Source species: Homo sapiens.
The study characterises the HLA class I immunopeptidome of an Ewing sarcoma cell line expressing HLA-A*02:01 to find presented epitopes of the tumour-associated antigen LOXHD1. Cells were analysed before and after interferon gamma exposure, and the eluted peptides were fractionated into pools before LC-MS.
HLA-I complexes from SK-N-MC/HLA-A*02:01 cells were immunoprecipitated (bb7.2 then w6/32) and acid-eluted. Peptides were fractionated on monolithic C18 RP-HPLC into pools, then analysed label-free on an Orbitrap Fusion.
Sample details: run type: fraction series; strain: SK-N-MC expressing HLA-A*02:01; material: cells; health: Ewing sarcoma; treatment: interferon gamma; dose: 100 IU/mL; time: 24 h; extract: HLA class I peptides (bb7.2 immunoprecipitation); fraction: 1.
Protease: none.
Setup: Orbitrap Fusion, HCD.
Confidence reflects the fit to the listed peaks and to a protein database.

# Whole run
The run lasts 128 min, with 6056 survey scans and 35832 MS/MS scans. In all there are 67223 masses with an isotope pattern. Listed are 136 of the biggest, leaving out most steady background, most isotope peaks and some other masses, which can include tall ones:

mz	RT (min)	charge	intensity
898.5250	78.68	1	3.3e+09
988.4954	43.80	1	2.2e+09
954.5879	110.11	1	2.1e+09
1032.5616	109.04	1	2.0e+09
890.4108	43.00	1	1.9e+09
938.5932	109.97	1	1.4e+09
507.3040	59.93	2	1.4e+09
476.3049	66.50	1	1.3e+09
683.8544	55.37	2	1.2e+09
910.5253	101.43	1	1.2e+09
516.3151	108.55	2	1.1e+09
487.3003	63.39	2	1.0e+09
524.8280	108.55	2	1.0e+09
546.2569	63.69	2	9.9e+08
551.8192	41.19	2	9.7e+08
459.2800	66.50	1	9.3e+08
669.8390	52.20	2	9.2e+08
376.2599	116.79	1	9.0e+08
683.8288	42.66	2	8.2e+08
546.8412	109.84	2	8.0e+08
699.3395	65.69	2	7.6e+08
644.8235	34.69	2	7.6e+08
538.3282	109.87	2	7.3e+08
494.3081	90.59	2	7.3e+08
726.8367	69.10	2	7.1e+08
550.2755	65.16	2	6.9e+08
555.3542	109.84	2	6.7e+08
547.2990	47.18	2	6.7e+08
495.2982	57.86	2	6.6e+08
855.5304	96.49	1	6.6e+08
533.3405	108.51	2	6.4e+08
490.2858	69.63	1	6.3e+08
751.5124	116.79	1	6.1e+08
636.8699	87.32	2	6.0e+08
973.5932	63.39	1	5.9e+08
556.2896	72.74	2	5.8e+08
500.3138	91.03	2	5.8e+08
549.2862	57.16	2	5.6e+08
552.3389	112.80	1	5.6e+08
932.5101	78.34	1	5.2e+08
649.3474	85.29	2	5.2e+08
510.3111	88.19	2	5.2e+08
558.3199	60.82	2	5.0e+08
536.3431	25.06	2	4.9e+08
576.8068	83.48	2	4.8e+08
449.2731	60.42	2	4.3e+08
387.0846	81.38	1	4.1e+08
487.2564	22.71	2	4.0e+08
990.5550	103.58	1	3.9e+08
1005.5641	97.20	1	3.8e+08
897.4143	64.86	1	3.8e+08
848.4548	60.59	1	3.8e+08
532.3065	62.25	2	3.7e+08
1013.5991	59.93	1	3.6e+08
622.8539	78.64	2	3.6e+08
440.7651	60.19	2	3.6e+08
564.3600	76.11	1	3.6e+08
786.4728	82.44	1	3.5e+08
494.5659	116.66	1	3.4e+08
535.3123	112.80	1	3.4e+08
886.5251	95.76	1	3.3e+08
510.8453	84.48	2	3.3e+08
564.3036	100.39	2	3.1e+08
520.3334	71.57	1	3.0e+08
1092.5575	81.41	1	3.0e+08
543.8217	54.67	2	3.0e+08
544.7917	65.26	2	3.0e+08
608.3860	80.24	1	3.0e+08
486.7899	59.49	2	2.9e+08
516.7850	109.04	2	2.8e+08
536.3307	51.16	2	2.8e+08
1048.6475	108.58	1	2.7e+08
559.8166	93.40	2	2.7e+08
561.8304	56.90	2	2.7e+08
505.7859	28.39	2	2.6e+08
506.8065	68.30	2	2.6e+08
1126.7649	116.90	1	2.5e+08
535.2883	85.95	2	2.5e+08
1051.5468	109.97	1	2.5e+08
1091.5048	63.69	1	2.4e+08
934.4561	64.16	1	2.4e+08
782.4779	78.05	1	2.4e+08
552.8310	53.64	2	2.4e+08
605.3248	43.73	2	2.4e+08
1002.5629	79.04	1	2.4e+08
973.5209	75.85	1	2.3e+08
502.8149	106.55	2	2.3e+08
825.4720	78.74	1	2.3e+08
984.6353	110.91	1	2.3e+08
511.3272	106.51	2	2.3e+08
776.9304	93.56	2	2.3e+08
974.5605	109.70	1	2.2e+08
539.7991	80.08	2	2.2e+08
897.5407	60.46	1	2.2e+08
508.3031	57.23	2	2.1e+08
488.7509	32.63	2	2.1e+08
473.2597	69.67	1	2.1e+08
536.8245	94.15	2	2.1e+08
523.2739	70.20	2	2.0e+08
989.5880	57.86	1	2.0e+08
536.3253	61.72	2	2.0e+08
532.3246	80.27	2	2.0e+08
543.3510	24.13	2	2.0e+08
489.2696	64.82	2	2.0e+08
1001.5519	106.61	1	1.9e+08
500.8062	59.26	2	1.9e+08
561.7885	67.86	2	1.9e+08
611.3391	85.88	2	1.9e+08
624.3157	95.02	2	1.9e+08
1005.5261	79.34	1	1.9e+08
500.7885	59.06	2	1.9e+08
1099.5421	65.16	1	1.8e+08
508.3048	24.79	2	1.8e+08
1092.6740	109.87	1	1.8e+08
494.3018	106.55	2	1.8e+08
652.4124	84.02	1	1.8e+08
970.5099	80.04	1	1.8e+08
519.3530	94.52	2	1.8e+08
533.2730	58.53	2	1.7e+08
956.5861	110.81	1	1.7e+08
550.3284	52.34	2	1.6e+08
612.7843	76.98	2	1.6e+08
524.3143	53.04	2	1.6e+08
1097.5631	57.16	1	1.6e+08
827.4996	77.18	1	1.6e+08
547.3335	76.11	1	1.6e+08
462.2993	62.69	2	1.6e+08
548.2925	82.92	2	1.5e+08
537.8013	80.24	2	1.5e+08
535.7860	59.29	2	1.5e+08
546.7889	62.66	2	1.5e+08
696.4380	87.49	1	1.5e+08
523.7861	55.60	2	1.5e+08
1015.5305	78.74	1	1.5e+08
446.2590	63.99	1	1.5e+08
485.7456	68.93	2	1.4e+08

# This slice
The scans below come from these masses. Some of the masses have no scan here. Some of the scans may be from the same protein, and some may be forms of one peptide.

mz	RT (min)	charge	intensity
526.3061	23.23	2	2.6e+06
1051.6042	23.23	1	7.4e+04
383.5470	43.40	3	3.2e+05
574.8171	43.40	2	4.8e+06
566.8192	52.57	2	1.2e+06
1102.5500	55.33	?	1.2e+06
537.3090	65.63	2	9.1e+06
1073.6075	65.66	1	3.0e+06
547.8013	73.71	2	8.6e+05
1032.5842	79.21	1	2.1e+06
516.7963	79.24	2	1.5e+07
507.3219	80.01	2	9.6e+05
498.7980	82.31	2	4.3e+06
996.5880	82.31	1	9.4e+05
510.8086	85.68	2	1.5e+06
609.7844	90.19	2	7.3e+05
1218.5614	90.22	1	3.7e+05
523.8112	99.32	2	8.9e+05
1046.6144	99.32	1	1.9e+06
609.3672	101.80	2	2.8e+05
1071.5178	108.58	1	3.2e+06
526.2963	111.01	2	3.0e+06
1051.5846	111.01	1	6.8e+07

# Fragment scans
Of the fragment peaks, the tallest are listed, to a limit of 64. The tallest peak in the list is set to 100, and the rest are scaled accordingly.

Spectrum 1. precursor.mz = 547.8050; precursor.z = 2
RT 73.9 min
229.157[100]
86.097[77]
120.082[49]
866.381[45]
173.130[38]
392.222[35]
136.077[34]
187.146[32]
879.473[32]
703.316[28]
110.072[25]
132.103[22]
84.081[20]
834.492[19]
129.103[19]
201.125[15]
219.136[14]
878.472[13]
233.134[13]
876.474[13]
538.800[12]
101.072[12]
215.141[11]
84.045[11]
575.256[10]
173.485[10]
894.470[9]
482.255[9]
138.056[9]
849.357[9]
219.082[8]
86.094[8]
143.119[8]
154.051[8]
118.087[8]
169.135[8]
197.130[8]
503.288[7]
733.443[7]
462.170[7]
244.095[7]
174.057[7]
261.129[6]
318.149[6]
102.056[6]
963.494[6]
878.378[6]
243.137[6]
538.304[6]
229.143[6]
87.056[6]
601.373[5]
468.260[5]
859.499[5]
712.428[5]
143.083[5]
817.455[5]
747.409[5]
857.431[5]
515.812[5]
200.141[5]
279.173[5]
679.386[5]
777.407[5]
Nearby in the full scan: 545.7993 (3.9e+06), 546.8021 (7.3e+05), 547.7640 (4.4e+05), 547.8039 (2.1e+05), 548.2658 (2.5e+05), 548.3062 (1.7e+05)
Fragment matches:
ion	m/z
y1 +I	132.103
y2 +F	279.173
y7	894.470
b2 +SL	201.125
b6	679.386
b8 +HF	963.494
b8^2+	482.255
y7-H2O	876.474
a2	173.130
prec-H2O^2+	538.800
imm(E-H2O)	84.045
imm(L/I)	86.097
imm(E)	102.056
imm(H)	110.072
imm(F)	120.082
Best hit: SLEHVLHFI - 75%
Source protein: Ubiquitin conjugation factor E4 A (UBE4A, Q14139), if the peptide is right

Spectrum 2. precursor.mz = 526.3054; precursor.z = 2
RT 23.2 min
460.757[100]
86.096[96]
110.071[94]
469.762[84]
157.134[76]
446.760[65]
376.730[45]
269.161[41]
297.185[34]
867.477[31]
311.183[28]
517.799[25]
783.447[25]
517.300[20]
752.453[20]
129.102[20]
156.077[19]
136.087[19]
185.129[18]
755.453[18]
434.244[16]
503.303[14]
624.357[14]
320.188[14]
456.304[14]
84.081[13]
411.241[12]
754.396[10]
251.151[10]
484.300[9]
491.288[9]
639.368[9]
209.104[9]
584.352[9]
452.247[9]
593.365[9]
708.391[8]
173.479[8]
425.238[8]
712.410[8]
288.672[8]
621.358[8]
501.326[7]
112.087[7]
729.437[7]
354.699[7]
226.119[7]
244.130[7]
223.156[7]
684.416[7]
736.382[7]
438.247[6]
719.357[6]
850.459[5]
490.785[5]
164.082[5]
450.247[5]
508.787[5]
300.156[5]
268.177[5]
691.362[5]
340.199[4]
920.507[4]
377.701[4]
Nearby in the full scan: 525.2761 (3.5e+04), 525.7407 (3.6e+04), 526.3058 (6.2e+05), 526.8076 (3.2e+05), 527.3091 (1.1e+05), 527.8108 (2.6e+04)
Fragment matches:
ion	m/z
y2 +HL	269.161
y3 +A	340.199
y5 +RQ	624.357
y6 +K	752.453
y6^2+	376.730
y7 +D	867.477
y7^2+	434.244
y8^2+ +L	490.785
b2 +AL	185.129
b3 +D	300.156
b5 +KR	584.352
b6 +Q	712.410
b7 +A	783.447
b8 +H	920.507
b8^2+	460.757
y2-H2O	251.151
y4-H2O	450.247
y4-NH3^2+	226.119
y7-NH3	850.459
y7-H2O^2+	425.238
b8-NH3^2+	452.247
a2	157.134
a6	684.416
a7	755.453
prec-H2O^2+	517.300
internal AH	209.104
internal DK	244.130
internal KRQA	484.300
imm(K-NH3)	84.081
imm(L/I)	86.096
imm(H)	110.071
imm(R-NH3)	112.087
prec-H2O^2+ isotope	517.799
Best hit: ALDKRQAHL - 99%
Source protein: Small ribosomal subunit protein eS12 (RPS12, P25398)

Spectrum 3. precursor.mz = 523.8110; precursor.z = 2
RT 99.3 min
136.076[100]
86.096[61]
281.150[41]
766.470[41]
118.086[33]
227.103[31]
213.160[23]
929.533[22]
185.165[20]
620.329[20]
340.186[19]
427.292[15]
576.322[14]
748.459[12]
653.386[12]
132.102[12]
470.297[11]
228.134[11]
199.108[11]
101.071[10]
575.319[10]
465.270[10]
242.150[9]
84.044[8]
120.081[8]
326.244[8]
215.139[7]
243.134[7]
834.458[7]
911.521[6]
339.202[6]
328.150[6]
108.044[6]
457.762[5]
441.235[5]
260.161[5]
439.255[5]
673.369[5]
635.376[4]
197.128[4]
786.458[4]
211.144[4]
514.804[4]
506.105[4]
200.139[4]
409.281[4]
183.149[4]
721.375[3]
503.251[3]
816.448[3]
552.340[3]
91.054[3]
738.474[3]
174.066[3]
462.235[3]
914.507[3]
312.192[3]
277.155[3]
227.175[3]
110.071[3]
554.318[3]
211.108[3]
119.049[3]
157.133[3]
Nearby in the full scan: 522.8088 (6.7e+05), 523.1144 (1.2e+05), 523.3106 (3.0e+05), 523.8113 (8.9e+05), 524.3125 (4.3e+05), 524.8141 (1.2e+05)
Fragment matches:
ion	m/z
y1 +V	118.086
y2 +Y	281.150
y5 +PEI	620.329
y6 +T	721.375
y7 +L	834.458
b2 +VL	213.160
b3 +L	326.244
b4 +T	427.292
b6 +PE	653.386
b7 +I	766.470
b8 +Y	929.533
y7-H2O	816.448
b4-H2O	409.281
b6-H2O	635.376
b7-H2O	748.459
b8-H2O	911.521
a2	185.165
a7	738.474
prec-H2O^2+	514.804
internal LT-H2O	197.128
internal TP	199.108
internal LT	215.139
internal PE	227.103
internal LL	227.175
internal EI	243.134
internal IY	277.155
internal LTP	312.192
internal TPE	328.150
internal PEI	340.186
internal LTPE	441.235
internal PEIY	503.251
imm(E-H2O)	84.044
imm(L/I)	86.096
imm(Y)	136.076
Best hit: VLLTPEIYV - 99%
Source protein: Ubiquitin conjugation factor E4 A (UBE4A, Q14139)

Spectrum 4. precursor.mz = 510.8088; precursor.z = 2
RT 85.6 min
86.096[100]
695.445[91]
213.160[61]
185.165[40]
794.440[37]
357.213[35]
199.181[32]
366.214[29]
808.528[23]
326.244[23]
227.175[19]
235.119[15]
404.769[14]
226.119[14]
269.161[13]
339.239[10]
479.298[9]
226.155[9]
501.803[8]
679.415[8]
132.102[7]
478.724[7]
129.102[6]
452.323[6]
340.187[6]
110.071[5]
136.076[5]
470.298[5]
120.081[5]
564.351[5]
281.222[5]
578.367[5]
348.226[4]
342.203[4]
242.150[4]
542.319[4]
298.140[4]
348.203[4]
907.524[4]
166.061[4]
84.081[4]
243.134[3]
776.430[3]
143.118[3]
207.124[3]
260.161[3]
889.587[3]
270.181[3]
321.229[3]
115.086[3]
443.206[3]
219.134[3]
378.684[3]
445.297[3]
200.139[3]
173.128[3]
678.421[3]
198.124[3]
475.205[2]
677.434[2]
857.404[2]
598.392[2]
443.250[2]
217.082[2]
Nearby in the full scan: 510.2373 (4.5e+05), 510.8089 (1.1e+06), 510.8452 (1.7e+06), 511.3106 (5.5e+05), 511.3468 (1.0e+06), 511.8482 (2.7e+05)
Fragment matches:
ion	m/z
y1 +L	132.102
y2 +H	269.161
y3 +P	366.214
y4 +L	479.298
y5 +V	578.367
y6 +T	679.415
y7 +D	794.440
y8 +L	907.524
b2 +LL	227.175
b3 +D	342.203
b4 +T	443.250
b5 +V	542.319
y3-H2O	348.203
y7-H2O	776.430
a2	199.181
prec-H2O^2+	501.803
imm(L/I)	86.096
imm(H)	110.071
Best hit: LLDTVLPHL - 99%
Source protein: Cullin-associated NEDD8-dissociated protein 1 (CAND1, Q86VP6)
Apparently also in the isolation window: VLIPKLPQL (2+, m/z 510.84): b2 213.160, y2 260.161, b3 326.244, y3 357.213, y4 470.298, y5 598.392, y6 695.445, y7 808.528, b8 889.587

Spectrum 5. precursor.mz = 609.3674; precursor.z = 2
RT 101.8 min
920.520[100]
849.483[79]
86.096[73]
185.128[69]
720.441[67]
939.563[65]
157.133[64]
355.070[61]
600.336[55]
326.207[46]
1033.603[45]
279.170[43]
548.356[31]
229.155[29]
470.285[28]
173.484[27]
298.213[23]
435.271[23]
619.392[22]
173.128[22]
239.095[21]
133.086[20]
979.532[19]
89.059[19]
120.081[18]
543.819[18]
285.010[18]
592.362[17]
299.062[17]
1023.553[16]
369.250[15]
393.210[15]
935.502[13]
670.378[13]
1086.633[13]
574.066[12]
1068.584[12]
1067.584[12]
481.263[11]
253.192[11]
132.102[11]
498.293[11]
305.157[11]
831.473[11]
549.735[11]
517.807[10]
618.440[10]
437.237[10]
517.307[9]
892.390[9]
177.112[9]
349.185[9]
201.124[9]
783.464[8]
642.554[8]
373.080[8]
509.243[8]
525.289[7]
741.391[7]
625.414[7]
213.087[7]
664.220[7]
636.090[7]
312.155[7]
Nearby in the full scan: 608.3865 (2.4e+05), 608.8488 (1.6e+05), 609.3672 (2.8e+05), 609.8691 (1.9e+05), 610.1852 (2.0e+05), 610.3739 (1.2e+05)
Fragment matches:
ion	m/z
y1 +L	132.102
y2 +F	279.170
y3 +R	435.271
y4 +L	548.356
y5 +A	619.392
y6 +T	720.441
y7 +E	849.483
y8 +A	920.520
y9 +L	1033.603
y9^2+	517.307
b2 +AL	185.128
b3 +L	298.213
b4 +A	369.250
b5 +E	498.293
b7 +TA	670.378
b8 +L	783.464
b9 +R	939.563
b9^2+	470.285
b10 +F	1086.633
b10^2+	543.819
y7-H2O	831.473
a2	157.133
imm(L/I)	86.096
imm(F)	120.081
y9^2+ isotope	517.807
Best hit: ALLAETALRFL - 99%
Source protein: Phosphoinositide 3-kinase regulatory subunit 4 (PIK3R4, Q99570)

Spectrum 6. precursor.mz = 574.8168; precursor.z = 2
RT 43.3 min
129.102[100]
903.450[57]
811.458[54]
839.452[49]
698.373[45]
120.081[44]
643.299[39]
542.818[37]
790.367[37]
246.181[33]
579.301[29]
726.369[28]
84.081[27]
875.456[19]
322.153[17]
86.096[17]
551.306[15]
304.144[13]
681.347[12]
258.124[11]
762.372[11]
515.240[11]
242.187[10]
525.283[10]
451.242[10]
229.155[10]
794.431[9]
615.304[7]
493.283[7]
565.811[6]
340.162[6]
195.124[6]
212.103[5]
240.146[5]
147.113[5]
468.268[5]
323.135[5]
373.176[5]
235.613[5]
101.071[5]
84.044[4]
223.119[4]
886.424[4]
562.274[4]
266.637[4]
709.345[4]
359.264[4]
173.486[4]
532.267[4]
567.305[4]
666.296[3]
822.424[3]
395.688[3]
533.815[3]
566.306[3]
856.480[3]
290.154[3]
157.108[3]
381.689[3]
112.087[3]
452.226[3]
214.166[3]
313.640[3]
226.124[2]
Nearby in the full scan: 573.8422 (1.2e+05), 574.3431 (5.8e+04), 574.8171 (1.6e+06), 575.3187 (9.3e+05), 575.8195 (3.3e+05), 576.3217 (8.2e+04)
Fragment matches:
ion	m/z
y2 +KV	246.181
y3 +L	359.264
b2 +RM(+15.99)	304.144
b4 +PN	515.240
b4^2+	258.124
b5 +Q	643.299
b5^2+	322.153
b6 +F	790.367
b6^2+	395.688
b7 +L	903.450
b7^2+	452.226
y2-NH3	229.155
b2-CH4SO	240.146
b4-CH4SO	451.242
b5-CH4SO	579.301
b5-NH3^2+	313.640
b6-CH4SO	726.369
b7-CH4SO	839.452
b7-NH3	886.424
a5	615.304
a6	762.372
a7	875.456
prec-CH4SO^2+	542.818
prec-H2O^2+	565.811
prec-NH3^2+	566.306
internal PNQ	340.162
imm(Q-NH3)	84.044
imm(K-NH3)	84.081
imm(L/I)	86.096
imm(Q)	101.071
imm(R-NH3)	112.087
imm(F)	120.081
Best hit: RM(+15.99)PNQFLKV - 99%
Source protein: Ryanodine receptor 2 (RYR2, Q92736)

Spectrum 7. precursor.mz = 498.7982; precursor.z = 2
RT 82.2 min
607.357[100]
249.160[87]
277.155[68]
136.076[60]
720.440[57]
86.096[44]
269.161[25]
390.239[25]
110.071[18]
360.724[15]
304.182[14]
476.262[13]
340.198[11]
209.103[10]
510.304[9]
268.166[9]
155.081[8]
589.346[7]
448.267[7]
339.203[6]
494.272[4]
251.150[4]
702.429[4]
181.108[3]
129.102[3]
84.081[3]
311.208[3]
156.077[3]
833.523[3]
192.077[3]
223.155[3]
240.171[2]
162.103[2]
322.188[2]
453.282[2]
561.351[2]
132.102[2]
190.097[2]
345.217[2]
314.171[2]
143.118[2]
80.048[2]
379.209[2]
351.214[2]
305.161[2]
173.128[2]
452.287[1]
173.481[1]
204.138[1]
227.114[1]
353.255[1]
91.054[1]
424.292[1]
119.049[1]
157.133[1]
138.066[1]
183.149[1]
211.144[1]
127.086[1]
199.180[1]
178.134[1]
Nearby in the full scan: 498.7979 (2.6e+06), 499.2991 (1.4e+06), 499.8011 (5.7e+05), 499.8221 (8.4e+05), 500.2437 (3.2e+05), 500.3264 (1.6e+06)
Fragment matches:
ion	m/z
y1 +L	132.102
y2 +H	269.161
y3 +A	340.198
y4 +I	453.282
y5 +G	510.304
y6 +P	607.357
y6^2+	304.182
y7 +L	720.440
y7^2+	360.724
y8 +I	833.523
b2 +YI	277.155
b3 +L	390.239
y2-H2O	251.150
y3-H2O	322.188
a2	249.160
internal PG-CO	127.086
internal PG	155.081
internal AH-CO	181.108
internal LP-CO	183.149
internal AH	209.103
internal LP	211.144
internal LPG	268.166
internal PGIA	339.203
internal GIAH	379.209
internal PGIAH	476.262
imm(L/I)	86.096
imm(H)	110.071
imm(Y)	136.076
Best hit: YILPGIAHL - 99%
Source protein: Phosphoinositide 3-kinase regulatory subunit 4 (PIK3R4, Q99570)

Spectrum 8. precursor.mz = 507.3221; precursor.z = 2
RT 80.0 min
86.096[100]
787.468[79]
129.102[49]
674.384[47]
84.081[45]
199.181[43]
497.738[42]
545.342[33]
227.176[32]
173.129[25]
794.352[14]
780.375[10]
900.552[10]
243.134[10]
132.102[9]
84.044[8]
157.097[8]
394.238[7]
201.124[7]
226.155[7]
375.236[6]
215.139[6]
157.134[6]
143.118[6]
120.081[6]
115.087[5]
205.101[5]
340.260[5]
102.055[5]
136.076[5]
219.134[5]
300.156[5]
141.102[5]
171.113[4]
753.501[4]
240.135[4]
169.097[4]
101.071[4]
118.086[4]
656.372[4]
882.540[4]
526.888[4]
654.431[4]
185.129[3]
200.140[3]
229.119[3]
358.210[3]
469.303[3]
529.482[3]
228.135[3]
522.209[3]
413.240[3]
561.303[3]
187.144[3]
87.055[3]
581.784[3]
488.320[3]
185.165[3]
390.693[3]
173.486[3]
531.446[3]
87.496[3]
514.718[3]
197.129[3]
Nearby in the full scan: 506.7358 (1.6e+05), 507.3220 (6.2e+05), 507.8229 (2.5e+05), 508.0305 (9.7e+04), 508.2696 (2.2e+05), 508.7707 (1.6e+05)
Fragment matches:
ion	m/z
y1 +I	132.102
y3 +SR	375.236
y4 +L	488.320
y5 +G	545.342
y6 +E	674.384
y7 +L	787.468
y7^2+	394.238
y8 +L	900.552
b2 +LL	227.176
b3 +L	340.260
b4 +E	469.303
b8	882.540
y3-NH3	358.210
y6-H2O	656.372
a2	199.181
internal GL-CO	143.118
internal GL	171.113
internal LS-CO	173.129
internal LS	201.124
internal LE-CO	215.139
internal LE	243.134
internal LEG	300.156
internal LLEG	413.240
imm(E-H2O)	84.044
imm(L/I)	86.096
imm(E)	102.055
Best hit: LLLEGLSRI - 98%
Source protein: Serine/threonine-protein kinase ULK2 (ULK2, Q8IYT8)

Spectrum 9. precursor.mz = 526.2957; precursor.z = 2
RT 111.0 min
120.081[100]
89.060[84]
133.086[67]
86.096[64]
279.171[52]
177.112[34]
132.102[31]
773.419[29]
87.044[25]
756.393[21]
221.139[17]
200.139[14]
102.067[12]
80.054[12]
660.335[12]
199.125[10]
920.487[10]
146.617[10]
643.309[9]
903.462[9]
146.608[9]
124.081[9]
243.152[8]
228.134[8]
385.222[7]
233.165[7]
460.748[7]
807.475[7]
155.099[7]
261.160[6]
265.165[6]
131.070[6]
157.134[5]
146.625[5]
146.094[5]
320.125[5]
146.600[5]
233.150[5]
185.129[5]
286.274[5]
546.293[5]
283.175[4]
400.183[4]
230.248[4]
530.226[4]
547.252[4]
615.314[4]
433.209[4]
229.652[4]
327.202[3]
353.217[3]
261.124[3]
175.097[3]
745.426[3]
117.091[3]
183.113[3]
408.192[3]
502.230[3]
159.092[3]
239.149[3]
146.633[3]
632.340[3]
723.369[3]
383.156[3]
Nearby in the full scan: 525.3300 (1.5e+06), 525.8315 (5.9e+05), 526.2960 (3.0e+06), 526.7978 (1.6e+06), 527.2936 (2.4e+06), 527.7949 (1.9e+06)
Fragment matches:
ion	m/z
y1 +L	132.102
y2 +F	279.171
b2 +NL	228.134
b4 +GD	400.183
b5 +F	547.252
b6 +L	660.335
b7 +I	773.419
b8 +F	920.487
y2-H2O	261.160
b4-NH3	383.156
b5-NH3	530.226
b6-NH3	643.309
b7-NH3	756.393
b8-NH3	903.462
a2	200.139
a6	632.340
a7	745.426
internal GDF	320.125
internal LGDF	433.209
imm(L/I)	86.096
imm(F)	120.081
Best hit: NLGDFLIFL - 95%
Source protein: Ubiquitin conjugation factor E4 A (UBE4A, Q14139)

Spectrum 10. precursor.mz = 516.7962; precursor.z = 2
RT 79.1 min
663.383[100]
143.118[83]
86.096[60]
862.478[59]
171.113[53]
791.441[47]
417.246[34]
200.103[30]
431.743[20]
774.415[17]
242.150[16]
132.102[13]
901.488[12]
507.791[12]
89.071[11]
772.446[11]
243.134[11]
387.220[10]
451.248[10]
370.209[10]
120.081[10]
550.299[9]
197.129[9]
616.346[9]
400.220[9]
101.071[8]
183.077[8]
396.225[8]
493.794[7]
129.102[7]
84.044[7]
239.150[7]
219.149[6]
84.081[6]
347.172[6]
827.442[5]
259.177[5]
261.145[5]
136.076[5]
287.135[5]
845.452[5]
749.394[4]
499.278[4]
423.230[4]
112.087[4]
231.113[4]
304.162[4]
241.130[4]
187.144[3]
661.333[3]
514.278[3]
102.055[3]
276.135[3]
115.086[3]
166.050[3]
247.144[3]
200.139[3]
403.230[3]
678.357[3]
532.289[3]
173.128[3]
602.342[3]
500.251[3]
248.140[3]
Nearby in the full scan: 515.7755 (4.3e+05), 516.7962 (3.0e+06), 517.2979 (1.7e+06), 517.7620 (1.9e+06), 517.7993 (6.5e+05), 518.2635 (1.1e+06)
Fragment matches:
ion	m/z
y1 +I	132.102
y2 +E	261.145
y3 +R	417.246
y5 +FV	663.383
y6 +Q	791.441
y6^2+	396.225
y7 +A	862.478
y7^2+	431.743
b2 +GL	171.113
b3 +A	242.150
b4 +Q	370.209
b6 +FV	616.346
b7 +R	772.446
b8 +E	901.488
b8^2+	451.248
y2-H2O	243.134
y3-NH3	400.220
y6-NH3	774.415
y6-H2O^2+	387.220
y7-NH3	845.452
y7-NH3^2+	423.230
b5-NH3	500.251
a2	143.118
prec-H2O^2+	507.791
internal AQ	200.103
internal FV-CO	219.149
internal FV	247.144
internal QF-CO	248.140
internal QF	276.135
internal AQF	347.172
internal FVRE	532.289
imm(E-H2O)	84.044
imm(L/I)	86.096
imm(Q)	101.071
imm(E)	102.055
imm(R-NH3)	112.087
imm(F)	120.081
Best hit: GLAQFVREI - 99%
Source protein: Zinc finger MYM-type protein 3 (ZMYM3, Q14202)

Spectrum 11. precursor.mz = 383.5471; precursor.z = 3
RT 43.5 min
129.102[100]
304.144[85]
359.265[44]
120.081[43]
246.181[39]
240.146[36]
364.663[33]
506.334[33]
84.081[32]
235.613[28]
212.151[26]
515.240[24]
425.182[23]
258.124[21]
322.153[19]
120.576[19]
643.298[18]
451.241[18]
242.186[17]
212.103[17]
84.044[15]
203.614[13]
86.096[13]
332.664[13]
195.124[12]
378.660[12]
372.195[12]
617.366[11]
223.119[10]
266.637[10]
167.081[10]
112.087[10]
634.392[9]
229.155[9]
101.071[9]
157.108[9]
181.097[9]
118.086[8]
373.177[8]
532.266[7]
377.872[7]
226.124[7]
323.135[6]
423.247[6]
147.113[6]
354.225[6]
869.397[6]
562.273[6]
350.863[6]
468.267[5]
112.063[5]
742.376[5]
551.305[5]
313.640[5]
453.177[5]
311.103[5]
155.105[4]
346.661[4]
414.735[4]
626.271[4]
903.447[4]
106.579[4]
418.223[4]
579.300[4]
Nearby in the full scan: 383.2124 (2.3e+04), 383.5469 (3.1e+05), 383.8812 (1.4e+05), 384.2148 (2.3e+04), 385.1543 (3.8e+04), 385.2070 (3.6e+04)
The same neutral mass as scan 6, in a different charge state and at about the same time. The peaks in common include that scan's b2, b4, b4^2+, b5, b5^2+, b7, y2 and y3.
Fragment matches:
ion	m/z
y1 +V	118.086
y2 +K	246.181
y3 +L	359.265
y4 +F	506.334
y5 +Q	634.392
y7^2+ +PN	423.247
b2 +RM(+15.99)	304.144
b4 +PN	515.240
b4^2+	258.124
b5 +Q	643.298
b5^2+	322.153
b7 +FL	903.447
y2-NH3	229.155
y5-NH3	617.366
y7-NH3^2+	414.735
b2-CH4SO	240.146
b4-CH4SO	451.241
b5-CH4SO	579.300
b5-NH3	626.271
b5-NH3^2+	313.640
prec-NH3^3+	377.872
internal PN	212.103
internal LK	242.186
imm(Q-NH3)	84.044
imm(K-NH3)	84.081
imm(L/I)	86.096
imm(Q)	101.071
imm(R-NH3)	112.087
imm(F)	120.081
Best hit: RM(+15.99)PNQFLKV - 99%
Source protein: Ryanodine receptor 2 (RYR2, Q92736)

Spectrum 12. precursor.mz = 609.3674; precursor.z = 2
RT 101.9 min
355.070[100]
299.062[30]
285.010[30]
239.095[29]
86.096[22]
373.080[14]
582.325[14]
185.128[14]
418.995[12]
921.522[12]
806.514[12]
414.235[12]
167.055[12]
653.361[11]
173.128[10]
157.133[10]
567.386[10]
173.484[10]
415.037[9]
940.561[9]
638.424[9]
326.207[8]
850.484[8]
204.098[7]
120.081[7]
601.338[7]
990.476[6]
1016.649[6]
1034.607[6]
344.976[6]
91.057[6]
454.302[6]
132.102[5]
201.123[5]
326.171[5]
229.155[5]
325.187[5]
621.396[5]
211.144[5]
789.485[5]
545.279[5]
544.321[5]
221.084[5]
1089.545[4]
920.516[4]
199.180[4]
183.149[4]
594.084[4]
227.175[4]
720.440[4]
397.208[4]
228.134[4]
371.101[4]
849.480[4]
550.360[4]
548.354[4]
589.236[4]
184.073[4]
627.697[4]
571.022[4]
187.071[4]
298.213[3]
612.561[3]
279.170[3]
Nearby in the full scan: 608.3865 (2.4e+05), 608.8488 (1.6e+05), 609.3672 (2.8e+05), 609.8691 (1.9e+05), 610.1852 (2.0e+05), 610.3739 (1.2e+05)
The same precursor as scan 5 and at about the same time. Shared peaks include scan 5's b2, b3, y1, y2, y4, y6, y7 and y8.
Fragment matches:
ion	m/z
y1 +L	132.102
y2 +F	279.170
y4 +LR	548.354
y6 +TA	720.440
y7 +E	849.480
y8 +A	920.516
b2 +AL	185.128
b3 +L	298.213
a2	157.133
imm(L/I)	86.096
imm(F)	120.081
Best hit: ALLAETALRFL - 90%
Source protein: Phosphoinositide 3-kinase regulatory subunit 4 (PIK3R4, Q99570)

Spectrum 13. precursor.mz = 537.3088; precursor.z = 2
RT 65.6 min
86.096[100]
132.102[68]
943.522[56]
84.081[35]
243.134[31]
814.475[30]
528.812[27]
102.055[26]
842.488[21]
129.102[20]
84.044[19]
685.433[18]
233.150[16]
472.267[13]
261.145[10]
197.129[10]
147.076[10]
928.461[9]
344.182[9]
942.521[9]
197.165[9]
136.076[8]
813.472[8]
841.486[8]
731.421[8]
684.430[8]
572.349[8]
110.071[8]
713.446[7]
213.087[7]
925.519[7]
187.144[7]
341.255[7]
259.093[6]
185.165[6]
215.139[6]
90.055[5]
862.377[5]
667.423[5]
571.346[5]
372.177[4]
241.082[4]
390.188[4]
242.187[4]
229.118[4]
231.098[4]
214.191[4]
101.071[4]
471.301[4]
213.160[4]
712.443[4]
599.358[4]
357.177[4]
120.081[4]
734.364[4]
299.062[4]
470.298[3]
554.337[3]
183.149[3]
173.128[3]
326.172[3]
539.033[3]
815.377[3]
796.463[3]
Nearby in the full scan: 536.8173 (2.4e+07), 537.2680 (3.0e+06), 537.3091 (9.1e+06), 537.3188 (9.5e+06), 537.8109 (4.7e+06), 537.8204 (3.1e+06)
Fragment matches:
ion	m/z
y1 +L	132.102
y2 +E	261.145
y3 +E	390.188
b2 +KI	242.187
b3 +V	341.255
b4 +E	470.298
b5 +T	571.346
b6 +I	684.430
b7 +E	813.472
b8 +E	942.521
y2-H2O	243.134
y3-H2O	372.177
a2	214.191
internal ETI-H2O	326.172
internal ETI	344.182
imm(E-H2O)	84.044
imm(K-NH3)	84.081
imm(L/I)	86.096
imm(E)	102.055
Best hit: KIVETIEEL - 99%
Source protein: Zinc finger MYM-type protein 3 (ZMYM3, Q14202)

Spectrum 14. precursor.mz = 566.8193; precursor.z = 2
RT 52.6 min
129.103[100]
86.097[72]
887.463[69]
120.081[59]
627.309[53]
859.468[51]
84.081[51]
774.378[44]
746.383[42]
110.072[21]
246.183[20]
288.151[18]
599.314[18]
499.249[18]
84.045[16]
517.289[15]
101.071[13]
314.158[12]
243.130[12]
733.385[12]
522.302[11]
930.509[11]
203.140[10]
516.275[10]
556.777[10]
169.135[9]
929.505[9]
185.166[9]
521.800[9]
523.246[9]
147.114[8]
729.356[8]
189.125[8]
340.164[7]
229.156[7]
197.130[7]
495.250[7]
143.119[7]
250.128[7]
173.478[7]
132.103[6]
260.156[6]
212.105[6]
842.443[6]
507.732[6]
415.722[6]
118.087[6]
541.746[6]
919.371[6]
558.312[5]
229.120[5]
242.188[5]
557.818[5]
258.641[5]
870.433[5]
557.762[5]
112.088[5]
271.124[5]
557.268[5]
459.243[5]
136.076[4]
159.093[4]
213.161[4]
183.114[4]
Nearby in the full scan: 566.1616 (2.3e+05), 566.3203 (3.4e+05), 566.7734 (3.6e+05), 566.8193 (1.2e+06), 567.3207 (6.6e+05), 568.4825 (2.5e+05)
Relative to scan 6, this peptide measures about 15.99 Da lighter. Recurring here: that scan's y2. Moved by the same mass, divided by the ion's charge: that scan's b2 to 288.151, b4 to 499.249, b4^2+ to 250.128, b5 to 627.309, b5^2+ to 314.158.
Fragment matches:
ion	m/z
y1 +V	118.087
y2 +K	246.183
b2 +RM	288.151
b4 +PN	499.249
b4^2+	250.128
b5 +Q	627.309
b5^2+	314.158
b6 +F	774.378
b7 +L	887.463
y2-NH3	229.156
b2-NH3	271.124
b7-NH3	870.433
a2	260.156
a5	599.314
a6	746.383
a7	859.468
prec-H2O^2+	557.818
prec-NH3^2+	558.312
internal PN	212.105
internal LK	242.188
internal PNQ	340.164
imm(Q-NH3)	84.045
imm(K-NH3)	84.081
imm(L/I)	86.097
imm(Q)	101.071
imm(R-NH3)	112.088
imm(F)	120.081
Best hit: RMPNQFLKV - 99%
Source protein: Ryanodine receptor 2 (RYR2, Q92736)

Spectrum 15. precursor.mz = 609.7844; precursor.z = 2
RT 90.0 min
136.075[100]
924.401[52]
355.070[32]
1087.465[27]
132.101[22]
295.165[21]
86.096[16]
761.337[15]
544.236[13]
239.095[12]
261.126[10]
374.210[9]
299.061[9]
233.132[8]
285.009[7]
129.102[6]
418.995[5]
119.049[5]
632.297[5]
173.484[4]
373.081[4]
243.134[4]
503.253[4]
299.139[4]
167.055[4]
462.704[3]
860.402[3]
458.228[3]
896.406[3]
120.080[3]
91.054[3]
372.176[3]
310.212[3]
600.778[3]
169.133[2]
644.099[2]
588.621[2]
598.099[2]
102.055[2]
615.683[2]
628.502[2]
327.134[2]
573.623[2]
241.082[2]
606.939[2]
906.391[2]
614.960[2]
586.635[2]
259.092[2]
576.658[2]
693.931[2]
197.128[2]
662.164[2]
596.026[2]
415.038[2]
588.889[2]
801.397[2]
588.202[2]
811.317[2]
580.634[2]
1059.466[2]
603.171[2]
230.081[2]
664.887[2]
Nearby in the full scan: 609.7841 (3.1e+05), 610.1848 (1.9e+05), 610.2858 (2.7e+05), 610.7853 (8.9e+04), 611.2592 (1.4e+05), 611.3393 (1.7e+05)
Fragment matches:
ion	m/z
y1 +L	132.101
y2 +Y	295.165
y3 +Y	458.228
b2 +M(+15.99)L	261.126
b3 +L	374.210
b4 +E	503.253
b5 +E	632.297
b6 +E	761.337
b7 +Y	924.401
b8 +Y	1087.465
b2-CH4SO	197.128
b3-CH4SO	310.212
b7-CH4SO	860.402
b7-H2O	906.391
a2	233.132
a7	896.406
a8	1059.466
prec-H2O^2+	600.778
internal EE-H2O	241.082
internal LE	243.134
internal EE	259.092
internal YY-CO	299.139
internal YY	327.134
internal LEE	372.176
imm(L/I)	86.096
imm(E)	102.055
imm(Y)	136.075
Best hit: M(+15.99)LLEEEYYL - 99%
Source protein: Deubiquitinase MYSM1 (MYSM1, Q5VVJ2)

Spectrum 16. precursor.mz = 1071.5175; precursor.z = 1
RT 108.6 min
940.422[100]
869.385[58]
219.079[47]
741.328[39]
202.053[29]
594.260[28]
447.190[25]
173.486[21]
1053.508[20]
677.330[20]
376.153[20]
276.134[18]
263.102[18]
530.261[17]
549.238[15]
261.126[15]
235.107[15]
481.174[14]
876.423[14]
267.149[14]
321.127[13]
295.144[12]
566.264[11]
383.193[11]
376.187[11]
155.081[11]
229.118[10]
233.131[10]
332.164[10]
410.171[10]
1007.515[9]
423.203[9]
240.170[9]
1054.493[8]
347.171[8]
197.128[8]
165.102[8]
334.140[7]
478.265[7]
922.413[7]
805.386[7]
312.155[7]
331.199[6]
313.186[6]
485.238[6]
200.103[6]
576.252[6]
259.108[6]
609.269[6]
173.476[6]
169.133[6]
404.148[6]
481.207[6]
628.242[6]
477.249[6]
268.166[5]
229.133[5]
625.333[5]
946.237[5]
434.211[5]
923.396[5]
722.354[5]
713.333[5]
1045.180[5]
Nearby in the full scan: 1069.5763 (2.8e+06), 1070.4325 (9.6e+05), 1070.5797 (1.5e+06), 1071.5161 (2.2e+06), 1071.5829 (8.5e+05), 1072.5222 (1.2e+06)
Fragment matches:
ion	m/z
y3 +QAL	331.199
y4 +F	478.265
y5 +F	625.333
b2 +AM(+15.99)	219.079
b3 +L	332.164
b4 +D	447.190
b5 +F	594.260
b6 +F	741.328
b7 +Q	869.385
b8 +A	940.422
y3-H2O	313.186
y6-H2O	722.354
b2-CH4SO	155.081
b3-CH4SO	268.166
b4-CH4SO	383.193
b5-CH4SO	530.261
b5-H2O	576.252
b6-CH4SO	677.330
b7-CH4SO	805.386
b8-CH4SO	876.423
b8-H2O	922.413
b8-NH3	923.396
a5	566.264
a6	713.333
prec-CH4SO	1007.515
prec-H2O	1053.508
prec-NH3	1054.493
internal QA	200.103
internal LD	229.118
internal M(+15.99)L-CO	233.131
internal DF-CO	235.107
internal M(+15.99)L	261.126
internal DF	263.102
internal FF-CO	267.149
internal FQ	276.134
internal FF	295.144
internal FQA	347.171
internal M(+15.99)LD	376.153
internal LDF	376.187
internal DFF	410.171
internal FFQ	423.203
Best hit: AM(+15.99)LDFFQAL - 99%
Source protein: Cullin-associated NEDD8-dissociated protein 1 (CAND1, Q86VP6)

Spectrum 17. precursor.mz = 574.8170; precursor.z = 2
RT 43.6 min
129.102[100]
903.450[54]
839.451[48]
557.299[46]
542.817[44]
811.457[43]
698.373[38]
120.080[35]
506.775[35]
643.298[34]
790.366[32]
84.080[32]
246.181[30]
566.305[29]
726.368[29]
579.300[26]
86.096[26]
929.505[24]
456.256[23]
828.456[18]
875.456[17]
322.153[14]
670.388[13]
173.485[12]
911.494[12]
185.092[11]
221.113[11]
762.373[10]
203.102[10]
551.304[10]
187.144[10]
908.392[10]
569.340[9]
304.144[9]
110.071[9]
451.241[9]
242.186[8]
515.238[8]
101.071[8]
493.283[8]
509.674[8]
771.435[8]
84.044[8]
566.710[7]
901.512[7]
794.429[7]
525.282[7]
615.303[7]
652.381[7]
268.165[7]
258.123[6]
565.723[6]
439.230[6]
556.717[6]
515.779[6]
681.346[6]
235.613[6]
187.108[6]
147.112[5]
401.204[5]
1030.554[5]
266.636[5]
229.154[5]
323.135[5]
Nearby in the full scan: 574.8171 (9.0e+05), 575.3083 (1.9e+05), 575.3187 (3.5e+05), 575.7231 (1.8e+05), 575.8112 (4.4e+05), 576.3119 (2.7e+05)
Same neutral mass as scan 11, in a different charge state and at about the same time. The peaks in common include that scan's b2, b4, b4^2+, b5, b5^2+, b7 and y2.
Fragment matches:
ion	m/z
y2 +KV	246.181
b2 +RM(+15.99)	304.144
b4 +PN	515.238
b4^2+	258.123
b5 +Q	643.298
b5^2+	322.153
b6 +F	790.366
b7 +L	903.450
y2-NH3	229.154
y7-NH3	828.456
b4-CH4SO	451.241
b5-CH4SO	579.300
b6-CH4SO	726.368
b7-CH4SO	839.451
a5	615.303
a6	762.373
a7	875.456
prec-CH4SO^2+	542.817
prec-NH3^2+	566.305
imm(Q-NH3)	84.044
imm(K-NH3)	84.080
imm(L/I)	86.096
imm(Q)	101.071
imm(F)	120.080
Best hit: RM(+15.99)PNQFLKV - 99%
Source protein: Ryanodine receptor 2 (RYR2, Q92736)

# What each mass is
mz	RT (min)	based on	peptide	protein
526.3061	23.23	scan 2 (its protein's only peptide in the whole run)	ALDKRQAHL	RPS12 (rests on one peptide)
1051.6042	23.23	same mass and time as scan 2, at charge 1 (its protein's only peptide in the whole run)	ALDKRQAHL	RPS12 (rests on one peptide)
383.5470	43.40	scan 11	RM(+15.99)PNQFLKV	RYR2
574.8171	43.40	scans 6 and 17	RM(+15.99)PNQFLKV	RYR2
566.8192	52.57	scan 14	RMPNQFLKV	RYR2
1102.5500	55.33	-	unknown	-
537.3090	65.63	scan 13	KIVETIEEL	ZMYM3
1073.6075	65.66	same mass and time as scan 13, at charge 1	KIVETIEEL	ZMYM3
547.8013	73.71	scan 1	SLEHVLHFI (uncertain)	UBE4A, if the peptide is right
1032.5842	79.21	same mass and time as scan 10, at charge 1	GLAQFVREI	ZMYM3
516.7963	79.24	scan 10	GLAQFVREI	ZMYM3
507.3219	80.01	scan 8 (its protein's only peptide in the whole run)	LLLEGLSRI	ULK2 (rests on one peptide)
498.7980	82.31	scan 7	YILPGIAHL	PIK3R4
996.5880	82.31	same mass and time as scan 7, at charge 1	YILPGIAHL	PIK3R4
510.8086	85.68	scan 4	LLDTVLPHL	CAND1
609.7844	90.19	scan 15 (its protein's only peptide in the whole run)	M(+15.99)LLEEEYYL	MYSM1 (rests on one peptide)
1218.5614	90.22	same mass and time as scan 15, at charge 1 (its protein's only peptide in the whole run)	M(+15.99)LLEEEYYL	MYSM1 (rests on one peptide)
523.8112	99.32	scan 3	VLLTPEIYV	UBE4A
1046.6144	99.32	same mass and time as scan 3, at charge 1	VLLTPEIYV	UBE4A
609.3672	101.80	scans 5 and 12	ALLAETALRFL	PIK3R4
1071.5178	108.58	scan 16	AM(+15.99)LDFFQAL	CAND1
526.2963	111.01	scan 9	NLGDFLIFL	UBE4A
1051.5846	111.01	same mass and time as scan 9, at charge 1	NLGDFLIFL	UBE4A

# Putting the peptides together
- Scans 3 and 9: 2 peptides of Ubiquitin conjugation factor E4 A (UBE4A, Q14139). These scans cover residues 213-221 and 631-639 of its 1066 residues. Scan 1 may belong here too.
- Scans 4 and 16: 2 peptides of Cullin-associated NEDD8-dissociated protein 1 (CAND1, Q86VP6). These scans cover residues 754-762 and 1044-1052 of its 1230 residues.
- Scans 5, 7 and 12: 2 peptides of Phosphoinositide 3-kinase regulatory subunit 4 (PIK3R4, Q99570). These scans cover residues 462-470 and 487-497 of its 1358 residues.
- Scans 10 and 13: 2 peptides of Zinc finger MYM-type protein 3 (ZMYM3, Q14202). These scans cover residues 911-919 and 1114-1122 of its 1370 residues.